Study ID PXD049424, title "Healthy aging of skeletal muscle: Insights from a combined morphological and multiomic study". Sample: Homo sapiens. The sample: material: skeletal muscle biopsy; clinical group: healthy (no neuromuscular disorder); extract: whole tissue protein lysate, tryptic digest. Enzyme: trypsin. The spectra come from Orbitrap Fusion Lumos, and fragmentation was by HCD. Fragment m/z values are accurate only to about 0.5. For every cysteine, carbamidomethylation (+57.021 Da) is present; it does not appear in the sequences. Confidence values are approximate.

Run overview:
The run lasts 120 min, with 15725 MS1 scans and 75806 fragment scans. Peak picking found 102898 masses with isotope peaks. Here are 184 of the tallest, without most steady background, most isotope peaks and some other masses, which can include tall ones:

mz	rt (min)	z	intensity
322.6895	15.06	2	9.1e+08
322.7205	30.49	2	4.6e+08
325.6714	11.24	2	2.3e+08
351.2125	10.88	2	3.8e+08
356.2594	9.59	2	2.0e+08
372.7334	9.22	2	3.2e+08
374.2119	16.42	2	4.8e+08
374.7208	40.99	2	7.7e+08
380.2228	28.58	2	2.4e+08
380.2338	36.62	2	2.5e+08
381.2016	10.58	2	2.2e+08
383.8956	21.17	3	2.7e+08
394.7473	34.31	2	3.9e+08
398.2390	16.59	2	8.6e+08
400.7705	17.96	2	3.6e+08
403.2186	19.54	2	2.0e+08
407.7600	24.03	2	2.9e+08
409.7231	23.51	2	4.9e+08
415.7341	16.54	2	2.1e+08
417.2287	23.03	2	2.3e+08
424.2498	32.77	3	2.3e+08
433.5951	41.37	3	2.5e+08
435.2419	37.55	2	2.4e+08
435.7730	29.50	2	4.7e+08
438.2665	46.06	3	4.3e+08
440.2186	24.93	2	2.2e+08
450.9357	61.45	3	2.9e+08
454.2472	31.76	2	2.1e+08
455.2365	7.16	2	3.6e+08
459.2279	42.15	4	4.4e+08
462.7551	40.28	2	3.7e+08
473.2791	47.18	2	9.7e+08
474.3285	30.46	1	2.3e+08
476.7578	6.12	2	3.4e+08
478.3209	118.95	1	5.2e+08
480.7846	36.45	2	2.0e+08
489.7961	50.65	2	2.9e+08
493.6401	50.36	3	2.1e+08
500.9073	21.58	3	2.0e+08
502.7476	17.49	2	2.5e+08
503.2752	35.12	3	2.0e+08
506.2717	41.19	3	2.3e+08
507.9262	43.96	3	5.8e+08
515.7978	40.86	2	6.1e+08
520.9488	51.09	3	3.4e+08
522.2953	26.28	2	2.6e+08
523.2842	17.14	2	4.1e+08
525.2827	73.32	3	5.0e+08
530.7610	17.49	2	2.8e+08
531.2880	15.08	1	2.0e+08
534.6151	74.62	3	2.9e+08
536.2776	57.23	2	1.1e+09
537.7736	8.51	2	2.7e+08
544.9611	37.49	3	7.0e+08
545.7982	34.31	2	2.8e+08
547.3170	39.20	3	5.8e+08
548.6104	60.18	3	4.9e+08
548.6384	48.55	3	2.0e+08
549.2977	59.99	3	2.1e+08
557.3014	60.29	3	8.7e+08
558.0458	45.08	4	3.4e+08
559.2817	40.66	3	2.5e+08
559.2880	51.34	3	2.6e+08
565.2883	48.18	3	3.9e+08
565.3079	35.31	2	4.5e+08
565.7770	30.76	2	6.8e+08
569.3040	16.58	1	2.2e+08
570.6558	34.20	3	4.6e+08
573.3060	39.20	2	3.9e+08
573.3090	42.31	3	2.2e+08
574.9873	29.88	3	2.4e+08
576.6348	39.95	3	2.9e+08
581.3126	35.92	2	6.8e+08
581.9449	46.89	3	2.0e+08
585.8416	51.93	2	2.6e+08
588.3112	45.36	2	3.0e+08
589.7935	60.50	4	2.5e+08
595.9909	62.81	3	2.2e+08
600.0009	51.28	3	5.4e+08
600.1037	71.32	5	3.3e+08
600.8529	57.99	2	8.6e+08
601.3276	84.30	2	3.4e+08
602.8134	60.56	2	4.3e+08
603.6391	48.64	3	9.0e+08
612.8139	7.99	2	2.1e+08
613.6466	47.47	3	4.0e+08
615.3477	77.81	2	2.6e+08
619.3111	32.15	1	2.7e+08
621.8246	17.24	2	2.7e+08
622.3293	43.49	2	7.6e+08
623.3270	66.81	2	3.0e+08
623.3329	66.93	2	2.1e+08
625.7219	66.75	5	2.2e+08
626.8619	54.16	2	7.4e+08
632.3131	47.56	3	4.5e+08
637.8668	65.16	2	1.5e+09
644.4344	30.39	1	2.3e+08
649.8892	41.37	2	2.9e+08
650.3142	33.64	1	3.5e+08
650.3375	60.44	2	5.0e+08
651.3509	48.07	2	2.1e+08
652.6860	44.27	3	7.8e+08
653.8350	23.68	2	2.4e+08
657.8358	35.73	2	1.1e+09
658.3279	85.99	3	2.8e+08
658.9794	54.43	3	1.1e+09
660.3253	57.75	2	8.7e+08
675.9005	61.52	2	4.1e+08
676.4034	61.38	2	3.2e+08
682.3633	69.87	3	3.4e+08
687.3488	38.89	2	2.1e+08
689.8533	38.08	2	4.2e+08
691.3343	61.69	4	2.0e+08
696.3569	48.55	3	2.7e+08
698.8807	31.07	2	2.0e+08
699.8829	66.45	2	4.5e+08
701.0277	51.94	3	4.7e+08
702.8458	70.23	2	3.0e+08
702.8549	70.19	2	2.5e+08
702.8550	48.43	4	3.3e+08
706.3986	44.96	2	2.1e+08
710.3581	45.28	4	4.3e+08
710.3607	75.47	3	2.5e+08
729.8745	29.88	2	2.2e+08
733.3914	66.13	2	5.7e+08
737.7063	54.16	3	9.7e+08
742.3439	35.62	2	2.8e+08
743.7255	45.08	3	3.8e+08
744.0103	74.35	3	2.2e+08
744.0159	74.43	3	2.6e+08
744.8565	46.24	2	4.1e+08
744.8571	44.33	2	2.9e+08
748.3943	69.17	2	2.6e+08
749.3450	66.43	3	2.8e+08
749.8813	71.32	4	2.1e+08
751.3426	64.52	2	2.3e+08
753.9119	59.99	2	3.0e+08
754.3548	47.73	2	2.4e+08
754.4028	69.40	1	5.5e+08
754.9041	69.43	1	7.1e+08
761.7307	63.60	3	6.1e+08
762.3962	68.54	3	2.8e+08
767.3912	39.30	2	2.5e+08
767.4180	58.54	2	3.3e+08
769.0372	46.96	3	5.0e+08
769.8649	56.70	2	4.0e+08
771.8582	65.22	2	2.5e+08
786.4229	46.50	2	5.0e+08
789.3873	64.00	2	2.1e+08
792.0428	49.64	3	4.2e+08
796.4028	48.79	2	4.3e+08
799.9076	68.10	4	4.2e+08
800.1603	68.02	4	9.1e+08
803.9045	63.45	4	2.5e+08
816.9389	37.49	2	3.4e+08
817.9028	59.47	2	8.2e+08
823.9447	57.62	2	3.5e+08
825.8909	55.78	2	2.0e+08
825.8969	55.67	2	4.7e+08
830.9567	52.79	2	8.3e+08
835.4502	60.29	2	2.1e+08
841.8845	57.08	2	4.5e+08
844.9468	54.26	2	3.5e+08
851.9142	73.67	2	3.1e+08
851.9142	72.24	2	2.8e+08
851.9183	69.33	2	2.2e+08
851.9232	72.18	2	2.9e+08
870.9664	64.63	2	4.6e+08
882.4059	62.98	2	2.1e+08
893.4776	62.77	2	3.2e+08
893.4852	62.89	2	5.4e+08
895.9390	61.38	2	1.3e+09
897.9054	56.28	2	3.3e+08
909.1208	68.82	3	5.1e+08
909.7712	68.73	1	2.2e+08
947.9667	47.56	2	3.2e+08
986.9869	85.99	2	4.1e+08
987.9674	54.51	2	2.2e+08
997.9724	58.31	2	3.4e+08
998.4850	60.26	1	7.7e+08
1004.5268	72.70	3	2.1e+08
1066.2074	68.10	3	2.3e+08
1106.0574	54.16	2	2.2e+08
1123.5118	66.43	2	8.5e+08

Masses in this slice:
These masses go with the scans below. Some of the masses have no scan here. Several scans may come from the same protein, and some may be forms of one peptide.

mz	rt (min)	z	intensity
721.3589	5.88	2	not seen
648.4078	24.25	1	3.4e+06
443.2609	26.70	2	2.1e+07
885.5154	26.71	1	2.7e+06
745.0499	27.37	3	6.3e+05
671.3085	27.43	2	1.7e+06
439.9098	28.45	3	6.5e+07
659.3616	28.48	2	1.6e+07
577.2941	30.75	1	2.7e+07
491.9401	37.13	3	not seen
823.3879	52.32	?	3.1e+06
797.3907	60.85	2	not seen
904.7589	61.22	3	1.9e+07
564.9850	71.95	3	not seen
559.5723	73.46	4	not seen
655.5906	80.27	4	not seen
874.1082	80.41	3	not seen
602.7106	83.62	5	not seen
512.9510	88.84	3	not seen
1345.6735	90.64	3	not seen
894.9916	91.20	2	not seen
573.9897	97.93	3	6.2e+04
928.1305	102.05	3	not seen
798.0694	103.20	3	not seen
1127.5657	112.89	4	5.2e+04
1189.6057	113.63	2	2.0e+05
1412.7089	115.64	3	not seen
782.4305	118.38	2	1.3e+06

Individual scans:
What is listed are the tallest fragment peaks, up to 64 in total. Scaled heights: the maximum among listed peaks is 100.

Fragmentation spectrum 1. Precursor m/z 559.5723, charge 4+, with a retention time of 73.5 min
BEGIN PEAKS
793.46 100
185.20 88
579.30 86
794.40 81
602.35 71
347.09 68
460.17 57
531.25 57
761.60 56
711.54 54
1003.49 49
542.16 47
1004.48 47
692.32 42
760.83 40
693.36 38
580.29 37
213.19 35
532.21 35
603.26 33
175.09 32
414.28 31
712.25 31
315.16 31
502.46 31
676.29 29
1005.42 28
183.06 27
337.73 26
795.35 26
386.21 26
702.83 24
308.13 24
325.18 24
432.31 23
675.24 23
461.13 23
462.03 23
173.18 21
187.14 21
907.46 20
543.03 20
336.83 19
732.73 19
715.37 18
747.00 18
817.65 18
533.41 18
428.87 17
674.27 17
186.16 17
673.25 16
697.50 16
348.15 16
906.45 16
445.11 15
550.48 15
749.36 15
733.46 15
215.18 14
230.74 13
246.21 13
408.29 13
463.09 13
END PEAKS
Annotation:
* 173.18 = a2
* 175.09 = y1
* 183.06 = b2-H2O
* 230.74 = y4 2+
* 315.16 = b3
* 347.09 = y3
* 460.17 = y4
* 461.13 = y4 isotope
* 531.25 = y5
* 602.35 = y6 or b10 2+
* 711.54 = b12 2+
* 712.25 = y19 3+
* 715.37 = y7
* 760.83 = b13 2+
* 817.65 = b14 2+
First choice: TVNTKRVIQYFAVIAAIGDR [99%]
Source protein: Myosin-7 (MYH7, P12883)

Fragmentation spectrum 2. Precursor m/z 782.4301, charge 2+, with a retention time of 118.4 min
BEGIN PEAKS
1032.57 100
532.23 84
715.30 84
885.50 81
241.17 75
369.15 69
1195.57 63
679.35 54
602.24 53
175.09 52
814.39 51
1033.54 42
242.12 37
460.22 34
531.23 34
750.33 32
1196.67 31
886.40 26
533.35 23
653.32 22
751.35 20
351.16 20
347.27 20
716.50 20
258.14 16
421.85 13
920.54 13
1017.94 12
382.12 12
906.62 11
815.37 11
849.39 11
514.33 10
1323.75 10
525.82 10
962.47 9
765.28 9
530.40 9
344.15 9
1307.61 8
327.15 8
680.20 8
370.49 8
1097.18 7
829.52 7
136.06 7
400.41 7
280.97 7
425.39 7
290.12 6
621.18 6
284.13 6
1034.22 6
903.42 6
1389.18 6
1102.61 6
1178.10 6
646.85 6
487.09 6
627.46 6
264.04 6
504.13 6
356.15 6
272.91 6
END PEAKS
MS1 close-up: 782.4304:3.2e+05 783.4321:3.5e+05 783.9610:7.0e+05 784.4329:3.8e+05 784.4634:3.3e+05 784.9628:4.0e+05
Relative to scan 1, the neutral mass is about 671.41 Da lighter. The peaks in common include scan 1's y1, y3, y4, y5 and y7.
Annotation:
* 136.06 = immonium Y
* 175.09 = y1
* 241.17 = b2
* 290.12 = y2
* 347.27 = y3
* 351.16 = b3-H2O
* 369.15 = b3
* 460.22 = y4
* 504.13 = a4
* 514.33 = b4-H2O or y5-NH3
* 531.23 = y5
* 532.23 = b4
* 533.35 = b4 isotope
* 602.24 = y6
* 653.32 = y12-H2O 2+
* 679.35 = b5
* 680.20 = b5 isotope
* 715.30 = y7
* 716.50 = y7 isotope
* 750.33 = b6
* 814.39 = y8
* 815.37 = y8 isotope
* 849.39 = b7
* 885.50 = y9
* 886.40 = y9 isotope
* 962.47 = b8
* 1032.57 = y10
* 1195.57 = y11
* 1196.67 = y11 isotope
* 1323.75 = y12
First choice: [Formyl]-VIQYFAVIAAIGDR [90%]
Source protein: Myosin-7 (MYH7, P12883)

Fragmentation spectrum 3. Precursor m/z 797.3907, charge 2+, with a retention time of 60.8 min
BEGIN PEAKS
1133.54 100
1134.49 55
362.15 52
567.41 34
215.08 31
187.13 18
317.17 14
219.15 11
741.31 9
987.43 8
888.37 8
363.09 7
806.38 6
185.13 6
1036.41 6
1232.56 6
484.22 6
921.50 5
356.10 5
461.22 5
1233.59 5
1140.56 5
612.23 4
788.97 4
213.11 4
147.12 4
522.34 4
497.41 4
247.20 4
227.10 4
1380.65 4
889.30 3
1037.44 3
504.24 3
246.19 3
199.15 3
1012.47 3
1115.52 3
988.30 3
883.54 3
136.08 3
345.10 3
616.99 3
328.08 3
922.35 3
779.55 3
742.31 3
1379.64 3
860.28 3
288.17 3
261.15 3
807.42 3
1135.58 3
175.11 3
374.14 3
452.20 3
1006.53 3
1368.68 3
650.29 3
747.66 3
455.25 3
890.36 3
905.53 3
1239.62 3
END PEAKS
Annotation:
* 147.12 = y1
* 187.13 = a2
* 215.08 = b2
* 246.19 = y2
* 362.15 = b3
* 363.09 = b3 isotope
* 461.22 = b4
* 504.24 = y4-H2O
* 522.34 = y4
* 567.41 = y9 2+
* 616.99 = y10 2+
* 650.29 = y5
* 806.38 = y6
* 807.42 = y6 isotope
* 921.50 = y7
* 922.35 = y7 isotope
* 1036.41 = y8
* 1037.44 = y8 isotope
* 1115.52 = y9-H2O
* 1133.54 = y9
* 1134.49 = y9 isotope
* 1232.56 = y10
* 1233.59 = y10 isotope
* 1379.64 = y11
First choice: DVFVPDDK[Formyl]QEFVK [90%]
Source protein: Myosin-7 (MYH7, P12883)

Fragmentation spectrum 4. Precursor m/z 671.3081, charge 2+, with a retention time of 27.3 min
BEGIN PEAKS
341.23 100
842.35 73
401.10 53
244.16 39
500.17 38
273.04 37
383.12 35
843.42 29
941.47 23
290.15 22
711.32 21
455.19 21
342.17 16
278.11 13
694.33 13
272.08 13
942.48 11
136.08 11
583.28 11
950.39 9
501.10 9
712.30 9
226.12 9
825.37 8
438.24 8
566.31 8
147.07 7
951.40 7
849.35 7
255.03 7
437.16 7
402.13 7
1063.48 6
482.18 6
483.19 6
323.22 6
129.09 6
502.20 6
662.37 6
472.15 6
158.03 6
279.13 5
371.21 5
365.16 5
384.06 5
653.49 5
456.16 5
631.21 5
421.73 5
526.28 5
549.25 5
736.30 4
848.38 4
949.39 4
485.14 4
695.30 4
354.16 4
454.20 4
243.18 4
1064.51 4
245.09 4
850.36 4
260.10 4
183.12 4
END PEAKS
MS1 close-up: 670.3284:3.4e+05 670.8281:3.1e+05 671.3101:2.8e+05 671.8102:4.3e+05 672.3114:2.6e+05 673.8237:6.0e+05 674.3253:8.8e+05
Annotation:
* 129.09 = y1-H2O
* 147.07 = y1
* 158.03 = b1
* 226.12 = y2-H2O
* 244.16 = y2
* 255.03 = b2-H2O
* 273.04 = b2
* 323.22 = y3-H2O
* 341.23 = y3
* 383.12 = b3-H2O
* 401.10 = b3
* 402.13 = b3 isotope
* 421.73 = y7 2+
* 437.16 = y4-H2O
* 438.24 = y4-NH3
* 455.19 = y4
* 456.16 = y4 isotope
* 472.15 = a4
* 482.18 = b4-H2O
* 500.17 = b4
* 501.10 = b4 isotope
* 566.31 = y5-NH3
* 583.28 = y5
* 631.21 = b5
* 662.37 = precursor-H2O 2+
* 694.33 = y6-NH3
* 695.30 = y6-NH3 isotope
* 711.32 = y6
* 712.30 = y6 isotope
* 825.37 = y7-NH3
* 842.35 = y7
* 843.42 = y7 isotope
* 941.47 = y8
* 942.48 = y8 isotope
First choice: [Formyl]-EDQVMQQNPPK [85%]; another sequence or form [15%]
Source protein: Myosin-7 (MYH7, P12883)

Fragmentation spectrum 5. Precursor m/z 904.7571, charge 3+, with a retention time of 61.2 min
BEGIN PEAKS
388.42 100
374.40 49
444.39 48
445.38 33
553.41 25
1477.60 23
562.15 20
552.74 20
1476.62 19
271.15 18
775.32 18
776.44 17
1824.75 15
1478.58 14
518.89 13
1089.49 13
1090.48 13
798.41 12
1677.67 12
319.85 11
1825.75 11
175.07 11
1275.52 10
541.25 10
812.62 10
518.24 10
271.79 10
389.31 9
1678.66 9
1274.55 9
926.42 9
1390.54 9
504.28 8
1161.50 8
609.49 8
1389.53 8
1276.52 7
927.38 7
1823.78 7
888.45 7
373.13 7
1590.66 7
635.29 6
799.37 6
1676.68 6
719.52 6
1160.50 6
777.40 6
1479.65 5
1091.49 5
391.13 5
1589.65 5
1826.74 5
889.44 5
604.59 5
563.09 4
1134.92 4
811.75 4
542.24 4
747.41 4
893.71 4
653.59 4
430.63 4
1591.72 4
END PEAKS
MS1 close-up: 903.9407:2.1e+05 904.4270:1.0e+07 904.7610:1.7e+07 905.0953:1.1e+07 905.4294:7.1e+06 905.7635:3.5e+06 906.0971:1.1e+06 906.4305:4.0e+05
Annotation:
* 175.07 = y1
* 271.15 = b5 2+
* 319.85 = b6 2+
* 388.42 = b7 2+
* 391.13 = y3
* 444.39 = b8 2+ or b4
* 504.28 = y4
* 518.24 = b9 2+ or b14 3+
* 541.25 = b5
* 542.24 = b5 isotope
* 552.74 = b10-H2O 2+
* 562.15 = b10 2+
* 609.49 = b11-H2O 2+
* 635.29 = y5
* 719.52 = b13 2+
* 747.41 = a7
* 775.32 = b7
* 798.41 = y6
* 799.37 = y6 isotope
* 812.62 = b15 2+
* 888.45 = b8
* 889.44 = b8 isotope
* 926.42 = y7
* 927.38 = y7 isotope
* 1089.49 = y8
* 1134.92 = y19 2+
* 1160.50 = y9
* 1161.50 = b20 2+ or y20-H2O 2+
* 1275.52 = y10
* 1276.52 = y10 isotope
* 1390.54 = y11
* 1477.60 = y12
* 1478.58 = y12 isotope
* 1590.66 = y13
* 1591.72 = y13 isotope
* 1677.67 = y14
* 1678.66 = y14 isotope
* 1824.75 = y15
* 1825.75 = y15 isotope
First choice: RSEAPPHIFSISDN[Deamidated]AYQYMLTDR [35%]; RSEAPPHIFSISDNAYQ[Deamidated]YMLTDR [35%]; another sequence or form [30%]
The fragments leave the site open.
Source protein: Myosin-7 (MYH7, P12883) (or a close relative), if the peptide is right

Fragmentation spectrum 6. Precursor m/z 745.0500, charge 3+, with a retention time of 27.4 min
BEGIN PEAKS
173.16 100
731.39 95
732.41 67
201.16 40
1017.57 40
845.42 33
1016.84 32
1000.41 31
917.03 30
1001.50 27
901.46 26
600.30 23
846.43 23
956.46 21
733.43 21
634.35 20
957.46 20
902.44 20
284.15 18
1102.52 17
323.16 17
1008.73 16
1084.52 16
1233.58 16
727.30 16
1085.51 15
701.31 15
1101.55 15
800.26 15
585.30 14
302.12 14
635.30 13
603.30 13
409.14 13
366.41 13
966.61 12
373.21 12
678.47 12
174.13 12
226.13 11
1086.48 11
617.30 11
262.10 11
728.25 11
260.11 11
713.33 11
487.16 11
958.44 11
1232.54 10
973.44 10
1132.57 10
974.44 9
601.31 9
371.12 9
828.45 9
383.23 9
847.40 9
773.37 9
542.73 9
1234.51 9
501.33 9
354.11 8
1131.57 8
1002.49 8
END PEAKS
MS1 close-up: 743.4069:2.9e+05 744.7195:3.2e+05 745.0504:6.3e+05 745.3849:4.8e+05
Annotation:
* 173.16 = a2
* 201.16 = b2
* 262.10 = y2
* 284.15 = b3-H2O
* 302.12 = b3
* 366.41 = y6 2+
* 373.21 = a4
* 383.23 = b4-H2O
* 409.14 = y3
* 617.30 = y10 2+ or y5-NH3
* 634.35 = y5
* 731.39 = y6
* 773.37 = b7
* 828.45 = y7-H2O
* 846.43 = y7
* 847.40 = y7 isotope
* 901.46 = b8
* 917.03 = y15 2+
* 956.46 = y8-H2O
* 966.61 = y16 2+
* 974.44 = y8
* 1000.41 = b9
* 1016.84 = y17 2+
* 1084.52 = y9-H2O
* 1102.52 = y9
* 1131.57 = b10
* 1233.58 = y10
* 1234.51 = y10 isotope
First choice: TVTVKEDQVMQQN[Deamidated]PPKFDK [35%]; TVTVKEDQVMQQNPPKFDK isolated at M+1 [20%]; TVTVKEDQVMQQ[Deamidated]NPPKFDK [10%]; TVTVKEDQVMQ[Deamidated]QNPPKFDK [10%]; another sequence or form [25%]
Source protein: Myosin-7 (MYH7, P12883), if the peptide is right

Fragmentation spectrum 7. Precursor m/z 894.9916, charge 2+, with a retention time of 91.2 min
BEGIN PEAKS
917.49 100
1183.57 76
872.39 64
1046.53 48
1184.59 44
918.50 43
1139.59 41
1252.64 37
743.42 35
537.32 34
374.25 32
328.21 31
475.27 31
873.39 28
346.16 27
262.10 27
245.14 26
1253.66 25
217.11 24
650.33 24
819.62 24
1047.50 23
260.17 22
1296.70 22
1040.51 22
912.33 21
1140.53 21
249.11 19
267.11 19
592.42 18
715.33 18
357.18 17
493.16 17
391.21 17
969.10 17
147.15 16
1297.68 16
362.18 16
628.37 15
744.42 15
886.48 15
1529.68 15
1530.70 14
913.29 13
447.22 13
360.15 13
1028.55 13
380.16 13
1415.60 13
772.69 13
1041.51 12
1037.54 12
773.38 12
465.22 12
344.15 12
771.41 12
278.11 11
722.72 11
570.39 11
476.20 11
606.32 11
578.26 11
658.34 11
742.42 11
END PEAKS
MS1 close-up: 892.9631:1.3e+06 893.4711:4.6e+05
Annotation:
* 147.15 = y1
* 217.11 = a2
* 245.14 = b2
* 260.17 = y2
* 328.21 = b3-H2O
* 346.16 = b3
* 357.18 = y3-NH3
* 374.25 = y3
* 465.22 = a4
* 475.27 = b4-H2O
* 476.20 = b4-H2O isotope
* 493.16 = b4
* 537.32 = y4
* 570.39 = b10 2+
* 578.26 = a5
* 592.42 = y10 2+
* 606.32 = b5
* 650.33 = y5
* 715.33 = a6
* 743.42 = b6
* 744.42 = b6 isotope
* 773.38 = y13 2+
* 872.39 = b7
* 873.39 = b7 isotope
* 917.49 = y8
* 918.50 = y8 isotope
* 1028.55 = y9-H2O
* 1040.51 = b9
* 1041.51 = b9 isotope
* 1046.53 = y9
* 1047.50 = y9 isotope
* 1139.59 = b10
* 1140.53 = b10 isotope
* 1183.57 = y10
* 1184.59 = y10 isotope
* 1252.64 = b11
* 1253.66 = b11 isotope
* 1296.70 = y11
* 1297.68 = y11 isotope
* 1415.60 = b12
* 1529.68 = b13
* 1530.70 = b13 isotope
First choice: MLTFLHEPAVLYNLK [99%]
Source protein: Myosin-7 (MYH7, P12883)

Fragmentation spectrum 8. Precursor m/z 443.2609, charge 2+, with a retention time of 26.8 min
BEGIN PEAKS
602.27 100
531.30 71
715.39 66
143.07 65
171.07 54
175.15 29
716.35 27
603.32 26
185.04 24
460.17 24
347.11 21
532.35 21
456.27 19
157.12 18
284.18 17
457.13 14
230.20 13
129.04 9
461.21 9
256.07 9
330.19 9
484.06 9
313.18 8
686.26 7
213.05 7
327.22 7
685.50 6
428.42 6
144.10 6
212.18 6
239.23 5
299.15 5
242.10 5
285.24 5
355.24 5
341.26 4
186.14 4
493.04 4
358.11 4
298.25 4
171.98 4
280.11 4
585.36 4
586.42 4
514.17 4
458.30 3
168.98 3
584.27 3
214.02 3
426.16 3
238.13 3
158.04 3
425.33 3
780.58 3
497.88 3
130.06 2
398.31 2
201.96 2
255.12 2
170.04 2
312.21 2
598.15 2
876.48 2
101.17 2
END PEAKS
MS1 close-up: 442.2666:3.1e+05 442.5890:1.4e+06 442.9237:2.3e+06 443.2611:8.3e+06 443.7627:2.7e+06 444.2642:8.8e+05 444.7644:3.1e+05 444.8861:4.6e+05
Compared with scan 1, the neutral mass is about 1349.75 Da lighter. Shared peaks include that scan's y1, y3, y4, y5 and y7.
Annotation:
* 143.07 = a2
* 157.12 = y1-H2O
* 171.07 = b2
* 175.15 = y1
* 256.07 = a3
* 284.18 = b3
* 327.22 = a4
* 330.19 = y3-NH3
* 347.11 = y3
* 355.24 = b4
* 426.16 = b5
* 460.17 = y4
* 461.21 = y4 isotope
* 531.30 = y5
* 532.35 = y5 isotope
* 584.27 = y6-H2O
* 585.36 = y6-NH3
* 602.27 = y6
* 603.32 = y6 isotope
* 715.39 = y7
* 716.35 = y7 isotope
First choice: AVIAAIGDR [99%]
Source protein: Myosin-7 (MYH7, P12883)

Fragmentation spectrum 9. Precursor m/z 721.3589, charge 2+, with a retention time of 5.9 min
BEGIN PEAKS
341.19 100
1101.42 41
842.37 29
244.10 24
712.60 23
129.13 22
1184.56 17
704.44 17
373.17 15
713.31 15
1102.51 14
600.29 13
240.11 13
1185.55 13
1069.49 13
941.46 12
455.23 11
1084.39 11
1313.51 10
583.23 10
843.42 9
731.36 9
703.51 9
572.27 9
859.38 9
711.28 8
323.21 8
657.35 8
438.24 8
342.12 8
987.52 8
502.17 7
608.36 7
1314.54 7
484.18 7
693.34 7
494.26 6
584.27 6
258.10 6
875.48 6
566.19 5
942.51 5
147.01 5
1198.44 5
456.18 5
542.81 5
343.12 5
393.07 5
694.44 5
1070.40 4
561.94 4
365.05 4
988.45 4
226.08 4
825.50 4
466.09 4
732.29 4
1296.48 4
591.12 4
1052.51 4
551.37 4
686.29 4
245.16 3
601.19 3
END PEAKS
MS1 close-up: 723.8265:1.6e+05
Compared with scan 4, this peptide measures about 100.10 Da heavier. The peaks in common include that scan's y1, y2, y3, y4, y6, y7 and y8. Moved by the same mass: scan 4's b1 to 258.10 (b2 here), b2 to 373.17 (b3 here), b4 to 600.29 (b5 here), b5 to 731.36 (b6 here).
Annotation:
* 129.13 = y1-H2O
* 147.01 = y1
* 226.08 = y2-H2O
* 240.11 = b2-H2O
* 244.10 = y2
* 258.10 = b2
* 323.21 = y3-H2O
* 341.19 = y3
* 373.17 = b3
* 438.24 = y4-NH3
* 455.23 = y4
* 456.18 = y4 isotope
* 484.18 = b4-NH3
* 566.19 = y5-NH3
* 572.27 = a5
* 583.23 = b5-NH3 or y5
* 600.29 = b5
* 601.19 = b5 isotope
* 657.35 = y11 2+
* 693.34 = y6-H2O
* 711.28 = y6
* 712.60 = precursor-H2O 2+
* 713.31 = b6-H2O
* 731.36 = b6
* 732.29 = b6 isotope
* 842.37 = y7
* 843.42 = y7 isotope
* 859.38 = b7
* 941.46 = y8
* 942.51 = y8 isotope
* 987.52 = b8
* 988.45 = b8 isotope
* 1052.51 = y9-NH3
* 1069.49 = y9
* 1070.40 = y9 isotope
* 1084.39 = b9-NH3
* 1101.42 = b9
* 1102.51 = b9 isotope
* 1184.56 = y10
* 1185.55 = y10 isotope
* 1198.44 = b10
* 1296.48 = y11-NH3
* 1313.51 = y11
* 1314.54 = y11 isotope
First choice: KEDQVMQQNPPK [99%]
Source protein: Myosin-7 (MYH7, P12883)

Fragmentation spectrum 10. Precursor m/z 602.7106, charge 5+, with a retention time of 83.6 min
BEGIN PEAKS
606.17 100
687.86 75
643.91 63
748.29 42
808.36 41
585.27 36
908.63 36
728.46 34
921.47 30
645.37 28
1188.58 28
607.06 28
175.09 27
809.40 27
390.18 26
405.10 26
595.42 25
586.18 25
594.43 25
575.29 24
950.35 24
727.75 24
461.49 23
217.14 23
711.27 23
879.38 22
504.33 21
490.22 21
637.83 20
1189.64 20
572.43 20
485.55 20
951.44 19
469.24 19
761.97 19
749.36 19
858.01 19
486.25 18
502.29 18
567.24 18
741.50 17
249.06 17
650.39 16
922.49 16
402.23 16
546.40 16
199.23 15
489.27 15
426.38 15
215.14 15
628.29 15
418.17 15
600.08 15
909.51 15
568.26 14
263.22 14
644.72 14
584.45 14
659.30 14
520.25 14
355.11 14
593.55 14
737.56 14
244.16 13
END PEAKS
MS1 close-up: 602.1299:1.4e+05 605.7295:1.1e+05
Annotation:
* 175.09 = y1
* 418.17 = y3
* 486.25 = b4-H2O
* 504.33 = b4
* 546.40 = y9 2+
* 606.17 = y15 3+
* 628.29 = y5-NH3
* 643.91 = y16 3+
* 645.37 = y5
* 659.30 = y11 2+
* 711.27 = y18 3+
* 727.75 = y12 2+
* 748.29 = b6
* 749.36 = b6 isotope
* 808.36 = y6
* 809.40 = y6 isotope
* 858.01 = y14 2+
* 879.38 = b7
* 908.63 = y15 2+
* 921.47 = y7
* 922.49 = y7 isotope
* 950.35 = b8
* 1188.58 = y10
* 1189.64 = y10 isotope
First choice: FDKIEDMAMLTFLHEPAVLYNLKDR [99%]
Source protein: Myosin-7 (MYH7, P12883)

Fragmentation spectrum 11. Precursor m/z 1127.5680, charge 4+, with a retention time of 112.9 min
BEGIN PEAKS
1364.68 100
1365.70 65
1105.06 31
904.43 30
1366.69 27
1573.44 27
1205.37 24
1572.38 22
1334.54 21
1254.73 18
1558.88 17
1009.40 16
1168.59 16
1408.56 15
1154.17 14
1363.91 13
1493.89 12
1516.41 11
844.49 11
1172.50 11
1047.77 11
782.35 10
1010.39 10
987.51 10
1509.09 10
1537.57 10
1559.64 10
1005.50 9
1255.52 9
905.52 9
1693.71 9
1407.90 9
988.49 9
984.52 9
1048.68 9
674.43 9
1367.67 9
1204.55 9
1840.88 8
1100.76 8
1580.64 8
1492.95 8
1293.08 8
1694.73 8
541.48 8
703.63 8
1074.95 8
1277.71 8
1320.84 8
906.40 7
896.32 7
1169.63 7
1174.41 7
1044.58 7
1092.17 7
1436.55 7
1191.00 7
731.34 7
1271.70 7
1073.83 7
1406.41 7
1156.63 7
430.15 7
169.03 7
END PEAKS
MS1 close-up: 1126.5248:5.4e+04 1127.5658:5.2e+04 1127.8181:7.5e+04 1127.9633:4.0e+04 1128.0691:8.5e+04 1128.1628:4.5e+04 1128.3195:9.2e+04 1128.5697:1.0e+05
Annotation:
* 896.32 = b7
* 904.43 = y8
* 905.52 = y8 isotope
* 987.51 = y9-H2O
* 1005.50 = y9
* 1009.40 = b8
* 1010.39 = b8 isotope
* 1047.77 = y17 2+
* 1092.17 = b18-H2O 2+
* 1100.76 = b18 2+
* 1105.06 = y18 2+
* 1154.17 = y19 2+
* 1168.59 = y10
* 1169.63 = y10 isotope
* 1172.50 = b9
* 1204.55 = y20 2+ or y30 3+
* 1334.54 = y22 2+
* 1364.68 = y12
* 1365.70 = y12 isotope
* 1407.90 = y23 2+
* 1408.56 = a11
* 1436.55 = b11
* 1492.95 = y25 2+
* 1572.38 = b25 2+
* 1580.64 = b13
* 1693.71 = b14
* 1694.73 = b14 isotope
* 1840.88 = b15
First choice: DRYGSWMIYTYSGLFCVTVNPYK[Trimethyl]WLPVYTPEVVAAYR [80%]; another sequence or form [20%]
Source protein: Myosin-7 (MYH7, P12883), if the peptide is right

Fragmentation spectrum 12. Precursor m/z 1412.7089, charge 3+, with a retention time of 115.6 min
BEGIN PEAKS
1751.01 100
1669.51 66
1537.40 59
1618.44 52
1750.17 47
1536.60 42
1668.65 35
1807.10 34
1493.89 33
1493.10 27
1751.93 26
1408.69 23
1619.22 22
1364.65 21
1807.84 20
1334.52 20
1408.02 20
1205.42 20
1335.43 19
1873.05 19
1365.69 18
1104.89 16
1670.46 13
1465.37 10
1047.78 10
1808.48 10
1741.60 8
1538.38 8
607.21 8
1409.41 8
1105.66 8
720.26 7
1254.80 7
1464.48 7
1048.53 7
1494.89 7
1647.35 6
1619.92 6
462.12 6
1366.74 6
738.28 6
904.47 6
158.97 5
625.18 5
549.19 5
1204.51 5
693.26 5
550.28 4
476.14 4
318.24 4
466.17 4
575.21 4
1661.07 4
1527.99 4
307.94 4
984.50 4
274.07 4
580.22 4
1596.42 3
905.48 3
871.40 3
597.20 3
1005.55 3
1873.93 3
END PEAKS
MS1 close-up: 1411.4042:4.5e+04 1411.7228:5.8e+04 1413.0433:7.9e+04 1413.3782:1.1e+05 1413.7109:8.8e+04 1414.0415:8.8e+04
Annotation:
* 158.97 = immonium W
* 307.94 = b3
* 462.12 = y4-H2O
* 466.17 = a4
* 476.14 = b4-H2O
* 597.20 = a5
* 607.21 = b5-H2O
* 625.18 = b5
* 720.26 = b6-H2O
* 738.28 = b6
* 904.47 = y8
* 905.48 = y8 isotope
* 984.50 = b8-H2O
* 1005.55 = y9
* 1047.78 = y17 2+
* 1104.89 = y18 2+
* 1334.52 = y22 2+
* 1364.65 = y12
* 1365.69 = y12 isotope
* 1408.02 = y23 2+
* 1464.48 = y24 2+
* 1493.10 = y25 2+
* 1536.60 = y26 2+
* 1668.65 = y28 2+
* 1750.17 = y29 2+
First choice: YGSWMIYTYSGLFCVTVNPYK[Trimethyl]WLPVYTPEVVAAYR [35%]; another sequence or form [65%]
Source protein: Myosin-7 (MYH7, P12883), if the peptide is right

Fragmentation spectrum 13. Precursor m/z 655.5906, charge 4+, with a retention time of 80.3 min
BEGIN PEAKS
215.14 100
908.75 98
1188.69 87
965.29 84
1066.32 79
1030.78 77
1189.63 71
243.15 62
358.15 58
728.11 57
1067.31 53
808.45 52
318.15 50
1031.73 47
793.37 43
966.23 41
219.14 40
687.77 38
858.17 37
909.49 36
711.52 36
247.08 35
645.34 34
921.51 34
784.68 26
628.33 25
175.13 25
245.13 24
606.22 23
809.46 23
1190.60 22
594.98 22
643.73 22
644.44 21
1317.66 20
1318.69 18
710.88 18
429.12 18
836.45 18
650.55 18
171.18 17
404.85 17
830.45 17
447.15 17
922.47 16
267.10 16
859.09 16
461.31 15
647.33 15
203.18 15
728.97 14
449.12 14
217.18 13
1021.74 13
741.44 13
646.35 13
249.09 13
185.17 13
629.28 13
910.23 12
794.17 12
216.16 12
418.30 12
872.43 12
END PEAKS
Compared with scan 10, the neutral mass is about 390.18 Da lighter. Shared peaks include that scan's y5, y6, y7, y10, y12 2+, y14 2+, y15 2+ and y15 3+. Shifted by that mass: scan 10's b6 to 358.15 (b3 here).
Annotation:
* 175.13 = y1
* 215.14 = a2
* 243.15 = b2
* 245.13 = b4 2+
* 358.15 = b3
* 404.85 = y6 2+
* 418.30 = y3
* 461.31 = y7 2+
* 594.98 = y10 2+
* 606.22 = y15 3+
* 628.33 = y5-NH3
* 629.28 = y5-NH3 isotope
* 645.34 = y5
* 646.35 = y5 isotope
* 650.55 = y11-H2O 2+
* 687.77 = y17 3+
* 728.11 = y12 2+
* 784.68 = y13 2+
* 793.37 = y20 3+
* 808.45 = y6
* 809.46 = y6 isotope
* 836.45 = y21 3+
* 858.17 = y14 2+
* 908.75 = y15 2+
* 921.51 = y7
* 922.47 = y7 isotope
* 965.29 = y16 2+
* 1021.74 = y17-H2O 2+
* 1030.78 = y17 2+
* 1066.32 = y18 2+
* 1188.69 = y10
* 1189.63 = y10 isotope
* 1317.66 = y11
* 1318.69 = y11 isotope
First choice: IEDMAMLTFLHEPAVLYNLKDR [99%]
Source protein: Myosin-7 (MYH7, P12883)

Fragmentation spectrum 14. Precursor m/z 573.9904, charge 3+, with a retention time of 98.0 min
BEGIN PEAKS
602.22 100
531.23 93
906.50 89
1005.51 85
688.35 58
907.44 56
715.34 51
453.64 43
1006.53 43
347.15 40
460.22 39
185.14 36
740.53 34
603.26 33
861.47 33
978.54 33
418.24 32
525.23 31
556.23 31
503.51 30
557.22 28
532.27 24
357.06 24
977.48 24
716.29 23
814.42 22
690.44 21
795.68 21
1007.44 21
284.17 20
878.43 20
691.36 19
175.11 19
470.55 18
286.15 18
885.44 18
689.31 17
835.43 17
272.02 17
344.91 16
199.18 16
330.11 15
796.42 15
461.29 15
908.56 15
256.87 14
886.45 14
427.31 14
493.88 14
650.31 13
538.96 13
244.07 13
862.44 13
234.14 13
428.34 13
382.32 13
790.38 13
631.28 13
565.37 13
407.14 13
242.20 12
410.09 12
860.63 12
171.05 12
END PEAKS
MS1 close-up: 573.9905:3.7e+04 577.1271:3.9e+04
Compared with scan 2, the neutral mass is about 156.10 Da heavier. Shared peaks include that scan's y1, y3, y4, y5, y6, y7, y8 and y9. Moved by the same mass: scan 2's b3 to 525.23 (b4 here), b4 to 688.35 (b5 here), b5 to 835.43 (b6 here), b6 to 906.50 (b7 here), b7 to 1005.51 (b8 here).
Annotation:
* 175.11 = y1
* 185.14 = b1
* 199.18 = b3 2+
* 284.17 = b2
* 330.11 = y3-NH3
* 344.91 = b5 2+
* 347.15 = y3
* 418.24 = b6 2+
* 453.64 = b7 2+
* 460.22 = y4
* 461.29 = y4 isotope
* 503.51 = b8 2+
* 525.23 = b4
* 531.23 = y5
* 532.27 = y5 isotope
* 602.22 = y6
* 603.26 = y6 isotope
* 631.28 = b11 2+
* 688.35 = b5
* 689.31 = b5 isotope
* 715.34 = y7
* 716.29 = y7 isotope
* 814.42 = y8
* 835.43 = b6
* 885.44 = y9
* 906.50 = b7
* 907.44 = b7 isotope
* 1005.51 = b8
* 1006.53 = b8 isotope
First choice: [Formyl]-RVIQYFAVIAAIGDR [75%]; another sequence or form [25%]
Source protein: Myosin-7 (MYH7, P12883), if the peptide is right

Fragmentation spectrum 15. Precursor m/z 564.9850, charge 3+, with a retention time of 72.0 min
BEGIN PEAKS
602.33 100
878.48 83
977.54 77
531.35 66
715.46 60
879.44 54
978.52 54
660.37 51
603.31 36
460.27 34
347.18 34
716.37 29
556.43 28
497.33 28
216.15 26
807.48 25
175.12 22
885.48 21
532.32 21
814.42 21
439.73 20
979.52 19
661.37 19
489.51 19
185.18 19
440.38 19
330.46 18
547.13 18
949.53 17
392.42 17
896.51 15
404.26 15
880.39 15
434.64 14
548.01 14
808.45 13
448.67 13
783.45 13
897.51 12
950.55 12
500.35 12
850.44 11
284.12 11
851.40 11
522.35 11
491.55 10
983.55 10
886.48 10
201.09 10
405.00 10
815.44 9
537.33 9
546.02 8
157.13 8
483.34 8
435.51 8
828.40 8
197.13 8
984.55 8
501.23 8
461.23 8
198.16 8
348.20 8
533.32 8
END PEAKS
Annotation:
* 157.13 = y1-H2O
* 175.12 = y1
* 185.18 = b3 2+
* 347.18 = y3
* 404.26 = b6 2+
* 439.73 = b7 2+
* 460.27 = y4
* 461.23 = y4 isotope
* 489.51 = b8 2+
* 497.33 = b4
* 531.35 = y5
* 532.32 = y5 isotope
* 546.02 = b9 2+
* 602.33 = y6
* 603.31 = y6 isotope
* 660.37 = b5
* 661.37 = b5 isotope
* 715.46 = y7
* 716.37 = y7 isotope
* 807.48 = b6
* 808.45 = b6 isotope
* 814.42 = y8
* 815.44 = y8 isotope
* 878.48 = b7
* 879.44 = b7 isotope
* 885.48 = y9
* 886.48 = y9 isotope
* 977.54 = b8
* 978.52 = b8 isotope
First choice: RVIQYFAVIAAIGDR isolated at M+1 [50%]; RVIQ[Deamidated]YFAVIAAIGDR [5%]; another sequence or form [45%]
The 1 Da shift has two readings: isotope or deamidation.
Source protein: Myosin-7 (MYH7, P12883), if the peptide is right

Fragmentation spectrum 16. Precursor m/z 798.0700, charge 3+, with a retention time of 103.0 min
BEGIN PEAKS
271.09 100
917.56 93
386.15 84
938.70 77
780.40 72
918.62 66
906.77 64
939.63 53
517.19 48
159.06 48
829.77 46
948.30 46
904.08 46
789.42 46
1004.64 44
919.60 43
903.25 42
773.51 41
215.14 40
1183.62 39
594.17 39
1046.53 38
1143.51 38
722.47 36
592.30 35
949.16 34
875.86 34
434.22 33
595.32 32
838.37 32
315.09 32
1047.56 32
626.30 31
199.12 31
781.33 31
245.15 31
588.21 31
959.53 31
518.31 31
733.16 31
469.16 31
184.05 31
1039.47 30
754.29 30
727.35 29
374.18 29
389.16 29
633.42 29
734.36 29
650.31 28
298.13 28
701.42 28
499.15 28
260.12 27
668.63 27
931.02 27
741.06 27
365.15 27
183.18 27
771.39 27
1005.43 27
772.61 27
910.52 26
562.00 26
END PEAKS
Compared with scan 7, this peptide measures about 603.22 Da heavier. Recurring here: scan 7's y2, y3, y5, y8, y9, y10 and y10 2+.
Annotation:
* 260.12 = y2
* 271.09 = b2
* 374.18 = y3
* 386.15 = b3
* 499.15 = b4-H2O
* 517.19 = b4
* 588.21 = b5
* 592.30 = y10 2+
* 626.30 = y16 3+
* 633.42 = y5-NH3
* 650.31 = y5
* 722.47 = y12 2+
* 829.77 = y14 2+
* 903.25 = y15 2+
* 917.56 = y8
* 918.62 = y8 isotope
* 938.70 = y16 2+
* 1046.53 = y9
* 1047.56 = y9 isotope
* 1183.62 = y10
First choice: [Formyl]-IEDMAM[Oxidation]LTFLHEPAVLYNLK [90%]
Source protein: Myosin-7 (MYH7, P12883)

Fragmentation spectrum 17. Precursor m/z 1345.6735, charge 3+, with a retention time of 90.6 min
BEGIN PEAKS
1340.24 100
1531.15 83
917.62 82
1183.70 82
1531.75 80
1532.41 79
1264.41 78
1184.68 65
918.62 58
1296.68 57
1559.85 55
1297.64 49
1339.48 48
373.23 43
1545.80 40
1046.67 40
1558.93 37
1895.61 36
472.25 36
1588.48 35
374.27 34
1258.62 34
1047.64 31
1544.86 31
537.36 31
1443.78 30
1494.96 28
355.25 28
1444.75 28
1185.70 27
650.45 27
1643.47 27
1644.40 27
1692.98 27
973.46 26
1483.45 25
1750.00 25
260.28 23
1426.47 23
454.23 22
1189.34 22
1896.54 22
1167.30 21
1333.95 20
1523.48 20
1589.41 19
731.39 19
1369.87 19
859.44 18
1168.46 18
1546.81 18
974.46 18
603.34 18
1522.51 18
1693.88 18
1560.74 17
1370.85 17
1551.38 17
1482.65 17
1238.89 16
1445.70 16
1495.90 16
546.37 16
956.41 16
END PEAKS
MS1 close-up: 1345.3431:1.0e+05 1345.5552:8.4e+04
Annotation:
* 260.28 = y2
* 355.25 = b3-H2O
* 373.23 = b3
* 374.27 = y3
* 454.23 = b4-H2O
* 472.25 = b4
* 537.36 = y4
* 603.34 = b5
* 650.45 = y5
* 731.39 = b6
* 859.44 = b7
* 917.62 = y8
* 918.62 = y8 isotope
* 956.41 = b8-NH3 or y24 3+
* 973.46 = b8
* 974.46 = b8 isotope
* 1046.67 = y9
* 1047.64 = y9 isotope
* 1183.70 = y10
* 1184.68 = y10 isotope
* 1238.89 = y21 2+
* 1258.62 = b32 3+
* 1369.87 = y23 2+
* 1443.78 = y12
* 1444.75 = y12 isotope
* 1482.65 = y25 2+
* 1531.15 = y26 2+
* 1544.86 = y13
* 1558.93 = b26 2+
First choice: EDQVMQQNPPKFDKIEDMAMLTFLHEPAVLYNLK isolated at M+2 [50%]; EDQVMQQN[Deamidated]PPKFDKIEDMAMLTFLHEPAVLYNLK isolated at M+1 [45%]
The 1 Da shift has two readings: isotope or deamidation.
Source protein: Myosin-7 (MYH7, P12883)

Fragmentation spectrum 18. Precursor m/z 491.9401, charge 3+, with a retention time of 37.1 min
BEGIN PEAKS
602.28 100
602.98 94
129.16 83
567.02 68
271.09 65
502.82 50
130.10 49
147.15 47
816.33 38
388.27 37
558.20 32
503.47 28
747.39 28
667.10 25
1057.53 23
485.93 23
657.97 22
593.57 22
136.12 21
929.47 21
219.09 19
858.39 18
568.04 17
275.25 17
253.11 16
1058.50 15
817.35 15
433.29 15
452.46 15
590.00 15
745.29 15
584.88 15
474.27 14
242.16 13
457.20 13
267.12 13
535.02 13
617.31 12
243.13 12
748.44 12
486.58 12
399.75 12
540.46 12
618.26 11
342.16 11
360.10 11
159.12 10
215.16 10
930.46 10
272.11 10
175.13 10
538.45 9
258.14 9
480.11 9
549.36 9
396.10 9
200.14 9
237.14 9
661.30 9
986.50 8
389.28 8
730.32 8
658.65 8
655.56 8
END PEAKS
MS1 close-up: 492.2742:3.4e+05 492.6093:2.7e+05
Annotation:
* 129.16 = y1-H2O
* 147.15 = y1
* 253.11 = b2-H2O
* 271.09 = b2
* 275.25 = y2
* 342.16 = b3
* 388.27 = y3
* 389.28 = y3 isotope
* 452.46 = y7 2+
* 502.82 = y8 2+
* 567.02 = y9 2+
* 602.28 = y10 2+
* 667.10 = y11 2+
* 747.39 = y6
* 748.44 = y6 isotope
First choice: [Formyl]-LEAQTRPFDLKK [85%]; another sequence or form [15%]
Source protein: Myosin-7 (MYH7, P12883)

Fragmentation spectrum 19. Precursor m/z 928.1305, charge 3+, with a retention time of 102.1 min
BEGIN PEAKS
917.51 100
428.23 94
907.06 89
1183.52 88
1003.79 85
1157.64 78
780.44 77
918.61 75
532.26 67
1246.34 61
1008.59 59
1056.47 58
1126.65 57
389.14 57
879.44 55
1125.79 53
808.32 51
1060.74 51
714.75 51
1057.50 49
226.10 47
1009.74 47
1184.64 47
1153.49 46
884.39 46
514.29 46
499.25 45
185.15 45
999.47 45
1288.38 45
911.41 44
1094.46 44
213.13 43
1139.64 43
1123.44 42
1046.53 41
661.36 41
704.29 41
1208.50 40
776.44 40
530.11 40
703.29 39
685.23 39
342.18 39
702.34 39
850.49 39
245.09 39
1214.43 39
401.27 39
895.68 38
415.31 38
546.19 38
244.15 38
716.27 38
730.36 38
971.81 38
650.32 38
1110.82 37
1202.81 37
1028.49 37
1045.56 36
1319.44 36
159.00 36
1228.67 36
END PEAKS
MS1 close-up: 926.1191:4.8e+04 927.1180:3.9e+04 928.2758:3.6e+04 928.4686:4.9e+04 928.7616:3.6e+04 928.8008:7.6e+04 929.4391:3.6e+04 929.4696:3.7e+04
Annotation:
* 185.15 = a2
* 213.13 = b2
* 342.18 = b3
* 428.23 = y4
* 499.25 = y5
* 730.36 = b6
* 884.39 = y9
* 999.47 = y10
* 1056.47 = y11
* 1057.50 = y11 isotope
* 1157.64 = y12
* 1208.50 = b10
* 1288.38 = y13
First choice: IVEFLQSFDEITAMTGDGVNDAPALK isolated at M+1 [90%]
Source protein: Sarcoplasmic/endoplasmic reticulum calcium ATPase 2 (ATP2A2, P16615)

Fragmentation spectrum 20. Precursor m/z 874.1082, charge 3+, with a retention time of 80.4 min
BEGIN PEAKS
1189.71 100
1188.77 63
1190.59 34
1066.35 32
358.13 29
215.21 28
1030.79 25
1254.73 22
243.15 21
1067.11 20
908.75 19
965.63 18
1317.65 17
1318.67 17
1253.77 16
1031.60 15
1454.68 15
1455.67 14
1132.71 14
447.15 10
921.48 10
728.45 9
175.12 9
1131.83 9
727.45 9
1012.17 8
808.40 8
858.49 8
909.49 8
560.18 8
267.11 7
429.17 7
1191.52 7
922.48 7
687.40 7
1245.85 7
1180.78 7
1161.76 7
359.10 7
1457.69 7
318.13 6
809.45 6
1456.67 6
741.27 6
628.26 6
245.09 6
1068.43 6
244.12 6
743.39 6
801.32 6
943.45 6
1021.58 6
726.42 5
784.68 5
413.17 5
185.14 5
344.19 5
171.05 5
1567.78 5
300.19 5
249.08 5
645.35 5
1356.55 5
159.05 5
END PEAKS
Against scan 13, the neutral mass is about 0.97 Da heavier. The peaks in common include that scan's b3, y1, y12 2+, y14 2+, y15 2+, y16 2+, y17 2+ and y18 2+.
Annotation:
* 175.12 = y1
* 215.21 = a2
* 243.15 = b2
* 358.13 = b3
* 359.10 = b3 isotope
* 560.18 = b5
* 628.26 = y5-H2O
* 728.45 = y12 2+
* 858.49 = y14 2+
* 908.75 = y15 2+
* 965.63 = y16 2+
* 1021.58 = y8
* 1030.79 = y17 2+
* 1066.35 = y18 2+
* 1131.83 = y19 2+
* 1180.78 = y20-H2O 2+
* 1189.71 = y10 or y20 2+
First choice: IEDMAMLTFLHEPAVLYN[Deamidated]LKDR [70%]; another sequence or form [30%]
Source protein: Myosin-7 (MYH7, P12883), if the peptide is right

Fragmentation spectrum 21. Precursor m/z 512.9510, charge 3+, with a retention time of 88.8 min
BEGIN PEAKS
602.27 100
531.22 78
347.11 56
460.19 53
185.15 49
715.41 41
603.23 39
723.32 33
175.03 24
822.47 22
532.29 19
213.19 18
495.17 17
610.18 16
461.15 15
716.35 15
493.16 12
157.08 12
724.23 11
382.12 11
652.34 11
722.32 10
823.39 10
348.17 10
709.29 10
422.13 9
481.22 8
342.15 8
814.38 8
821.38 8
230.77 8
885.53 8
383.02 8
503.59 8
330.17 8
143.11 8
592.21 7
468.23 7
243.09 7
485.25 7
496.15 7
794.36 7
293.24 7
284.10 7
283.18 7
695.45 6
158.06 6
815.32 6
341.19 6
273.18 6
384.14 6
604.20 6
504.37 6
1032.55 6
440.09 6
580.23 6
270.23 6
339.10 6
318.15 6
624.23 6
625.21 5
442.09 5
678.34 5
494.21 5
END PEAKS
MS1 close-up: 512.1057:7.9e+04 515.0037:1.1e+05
Compared with scan 2, this peptide measures about 27.01 Da lighter. The peaks in common include scan 2's y3, y4, y5, y6, y7, y8, y9 and y10. Moved by the same mass: that scan's b3 to 342.15, b5 to 652.34, b6 to 723.32, b7 to 822.47.
Annotation:
* 157.08 = y1-H2O
* 175.03 = y1
* 185.15 = a2
* 213.19 = b2
* 230.77 = y4 2+
* 330.17 = y3-NH3
* 342.15 = b3
* 347.11 = y3
* 460.19 = y4
* 461.15 = y4 isotope
* 468.23 = b8 2+
* 531.22 = y5
* 532.29 = y5 isotope
* 602.27 = y6
* 603.23 = y6 isotope
* 652.34 = b5
* 715.41 = y7
* 716.35 = y7 isotope
* 723.32 = b6
* 724.23 = b6 isotope
* 814.38 = y8
* 822.47 = b7
* 823.39 = b7 isotope
* 885.53 = y9
* 1032.55 = y10
First choice: VIQ[Deamidated]YFAVIAAIGDR [95%]
Source protein: Myosin-7 (MYH7, P12883)

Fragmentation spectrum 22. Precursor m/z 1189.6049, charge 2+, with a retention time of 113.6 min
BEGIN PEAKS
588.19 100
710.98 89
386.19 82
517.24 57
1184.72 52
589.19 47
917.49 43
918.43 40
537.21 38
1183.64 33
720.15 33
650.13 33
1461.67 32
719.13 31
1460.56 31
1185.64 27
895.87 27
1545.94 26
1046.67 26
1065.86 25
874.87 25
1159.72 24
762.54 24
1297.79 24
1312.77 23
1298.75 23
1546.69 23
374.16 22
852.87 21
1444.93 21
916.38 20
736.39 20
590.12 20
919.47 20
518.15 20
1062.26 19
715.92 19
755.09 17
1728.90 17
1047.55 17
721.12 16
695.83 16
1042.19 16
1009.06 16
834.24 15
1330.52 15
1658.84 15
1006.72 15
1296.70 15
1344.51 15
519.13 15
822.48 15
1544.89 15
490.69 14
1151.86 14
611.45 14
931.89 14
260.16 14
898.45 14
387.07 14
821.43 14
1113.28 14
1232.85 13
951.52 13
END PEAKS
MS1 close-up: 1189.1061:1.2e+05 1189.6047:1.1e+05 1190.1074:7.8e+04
Compared with scan 16, the neutral mass is about 13.99 Da lighter. Recurring here: scan 16's y2, y3, y8, y9 and y10.
Annotation:
* 260.16 = y2
* 374.16 = y3
* 537.21 = y4
* 834.24 = b7
* 917.49 = y8
* 1046.67 = y9
* 1047.55 = y9 isotope
* 1183.64 = y10
* 1296.70 = y11
* 1461.67 = b12
* 1544.89 = y13
* 1728.90 = b15
First choice: IED[Methyl]M[Oxidation]AMLTFLHEPAVLYNLK [55%]; IE[Methyl]DM[Oxidation]AMLTFLHEPAVLYNLK [35%]
The fragments leave the site open.
Source protein: Myosin-7 (MYH7, P12883)

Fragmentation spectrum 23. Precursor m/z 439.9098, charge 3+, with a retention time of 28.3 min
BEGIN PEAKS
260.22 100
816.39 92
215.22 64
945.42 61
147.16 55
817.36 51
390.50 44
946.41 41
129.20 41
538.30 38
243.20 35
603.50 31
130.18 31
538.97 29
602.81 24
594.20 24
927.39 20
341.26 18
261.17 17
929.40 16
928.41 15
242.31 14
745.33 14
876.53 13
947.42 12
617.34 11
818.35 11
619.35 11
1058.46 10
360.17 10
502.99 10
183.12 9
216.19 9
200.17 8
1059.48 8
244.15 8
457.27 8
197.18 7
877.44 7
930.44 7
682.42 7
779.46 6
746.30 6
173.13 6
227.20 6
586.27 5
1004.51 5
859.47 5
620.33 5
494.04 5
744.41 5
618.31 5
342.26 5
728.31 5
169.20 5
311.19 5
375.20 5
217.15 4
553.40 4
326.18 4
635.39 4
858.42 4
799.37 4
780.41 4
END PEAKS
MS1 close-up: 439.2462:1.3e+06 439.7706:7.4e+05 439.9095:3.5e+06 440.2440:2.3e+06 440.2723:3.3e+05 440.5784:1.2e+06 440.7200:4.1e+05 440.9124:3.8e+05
Annotation:
* 129.20 = y1-H2O
* 147.16 = y1
* 215.22 = a2
* 242.31 = y2-H2O
* 243.20 = b2
* 260.22 = y2
* 341.26 = b6-H2O 2+
* 375.20 = y3
* 502.99 = y8 2+
* 538.30 = y9 2+
* 586.27 = b10 2+
* 602.81 = y10 2+
* 619.35 = y5
* 620.33 = y5 isotope
* 682.42 = b6-NH3
* 779.46 = b7-NH3
* 780.41 = b7-NH3 isotope
* 859.47 = y7-NH3
* 876.53 = y7
* 877.44 = y7 isotope
* 1004.51 = y8
* 1058.46 = b9
* 1059.48 = b9 isotope
First choice: LEAQTRPFDLK [99%]
Source protein: Myosin-7 (MYH7, P12883)

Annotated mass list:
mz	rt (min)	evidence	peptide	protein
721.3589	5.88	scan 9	KEDQVMQQNPPK	MYH7
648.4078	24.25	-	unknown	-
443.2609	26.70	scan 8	AVIAAIGDR	MYH7
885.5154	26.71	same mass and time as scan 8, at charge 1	AVIAAIGDR	MYH7
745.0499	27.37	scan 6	TVTVKEDQVMQQN[Deamidated]PPKFDK (only a guess)	MYH7, if the peptide is right
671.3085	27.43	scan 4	[Formyl]-EDQVMQQNPPK	MYH7
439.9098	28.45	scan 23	LEAQTRPFDLK	MYH7
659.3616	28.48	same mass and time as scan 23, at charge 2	LEAQTRPFDLK	MYH7
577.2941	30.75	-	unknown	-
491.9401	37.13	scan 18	[Formyl]-LEAQTRPFDLKK	MYH7
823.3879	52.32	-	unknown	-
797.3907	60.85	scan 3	DVFVPDDK[Formyl]QEFVK	MYH7
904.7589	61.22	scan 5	RSEAPPHIFSISDN[Deamidated]AYQYMLTDR (only a guess)	MYH7 (or a close relative), if the peptide is right
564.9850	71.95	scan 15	RVIQYFAVIAAIGDR isolated at M+1 (only a guess)	MYH7, if the peptide is right
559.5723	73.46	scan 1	TVNTKRVIQYFAVIAAIGDR	MYH7
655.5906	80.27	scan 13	IEDMAMLTFLHEPAVLYNLKDR	MYH7
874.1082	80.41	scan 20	IEDMAMLTFLHEPAVLYN[Deamidated]LKDR (uncertain)	MYH7, if the peptide is right
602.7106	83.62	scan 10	FDKIEDMAMLTFLHEPAVLYNLKDR	MYH7
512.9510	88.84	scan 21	VIQ[Deamidated]YFAVIAAIGDR	MYH7
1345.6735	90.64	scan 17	EDQVMQQNPPKFDKIEDMAMLTFLHEPAVLYNLK isolated at M+2 (uncertain)	MYH7
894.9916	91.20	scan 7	MLTFLHEPAVLYNLK	MYH7
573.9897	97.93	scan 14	[Formyl]-RVIQYFAVIAAIGDR (uncertain)	MYH7, if the peptide is right
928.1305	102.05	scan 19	IVEFLQSFDEITAMTGDGVNDAPALK isolated at M+1	ATP2A2
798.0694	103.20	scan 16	[Formyl]-IEDMAM[Oxidation]LTFLHEPAVLYNLK	MYH7
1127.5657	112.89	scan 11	DRYGSWMIYTYSGLFCVTVNPYK[Trimethyl]WLPVYTPEVVAAYR (uncertain)	MYH7, if the peptide is right
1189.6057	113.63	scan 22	IED[Methyl]M[Oxidation]AMLTFLHEPAVLYNLK (site uncertain)	MYH7
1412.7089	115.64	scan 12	YGSWMIYTYSGLFCVTVNPYK[Trimethyl]WLPVYTPEVVAAYR (only a guess)	MYH7, if the peptide is right
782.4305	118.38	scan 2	[Formyl]-VIQYFAVIAAIGDR	MYH7

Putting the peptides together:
- Scans 1, 2, 3, 4, 7, 8, 9, 10, 13, 16, 17, 18, 21, 22 and 23: 13 peptides of Myosin-7 (MYH7, P12883). These scans cover residues 24-48, 72-108 and 185-204 of its 1935 residues. Scans 5, 6, 11, 12, 14, 15 and 20 may belong here too.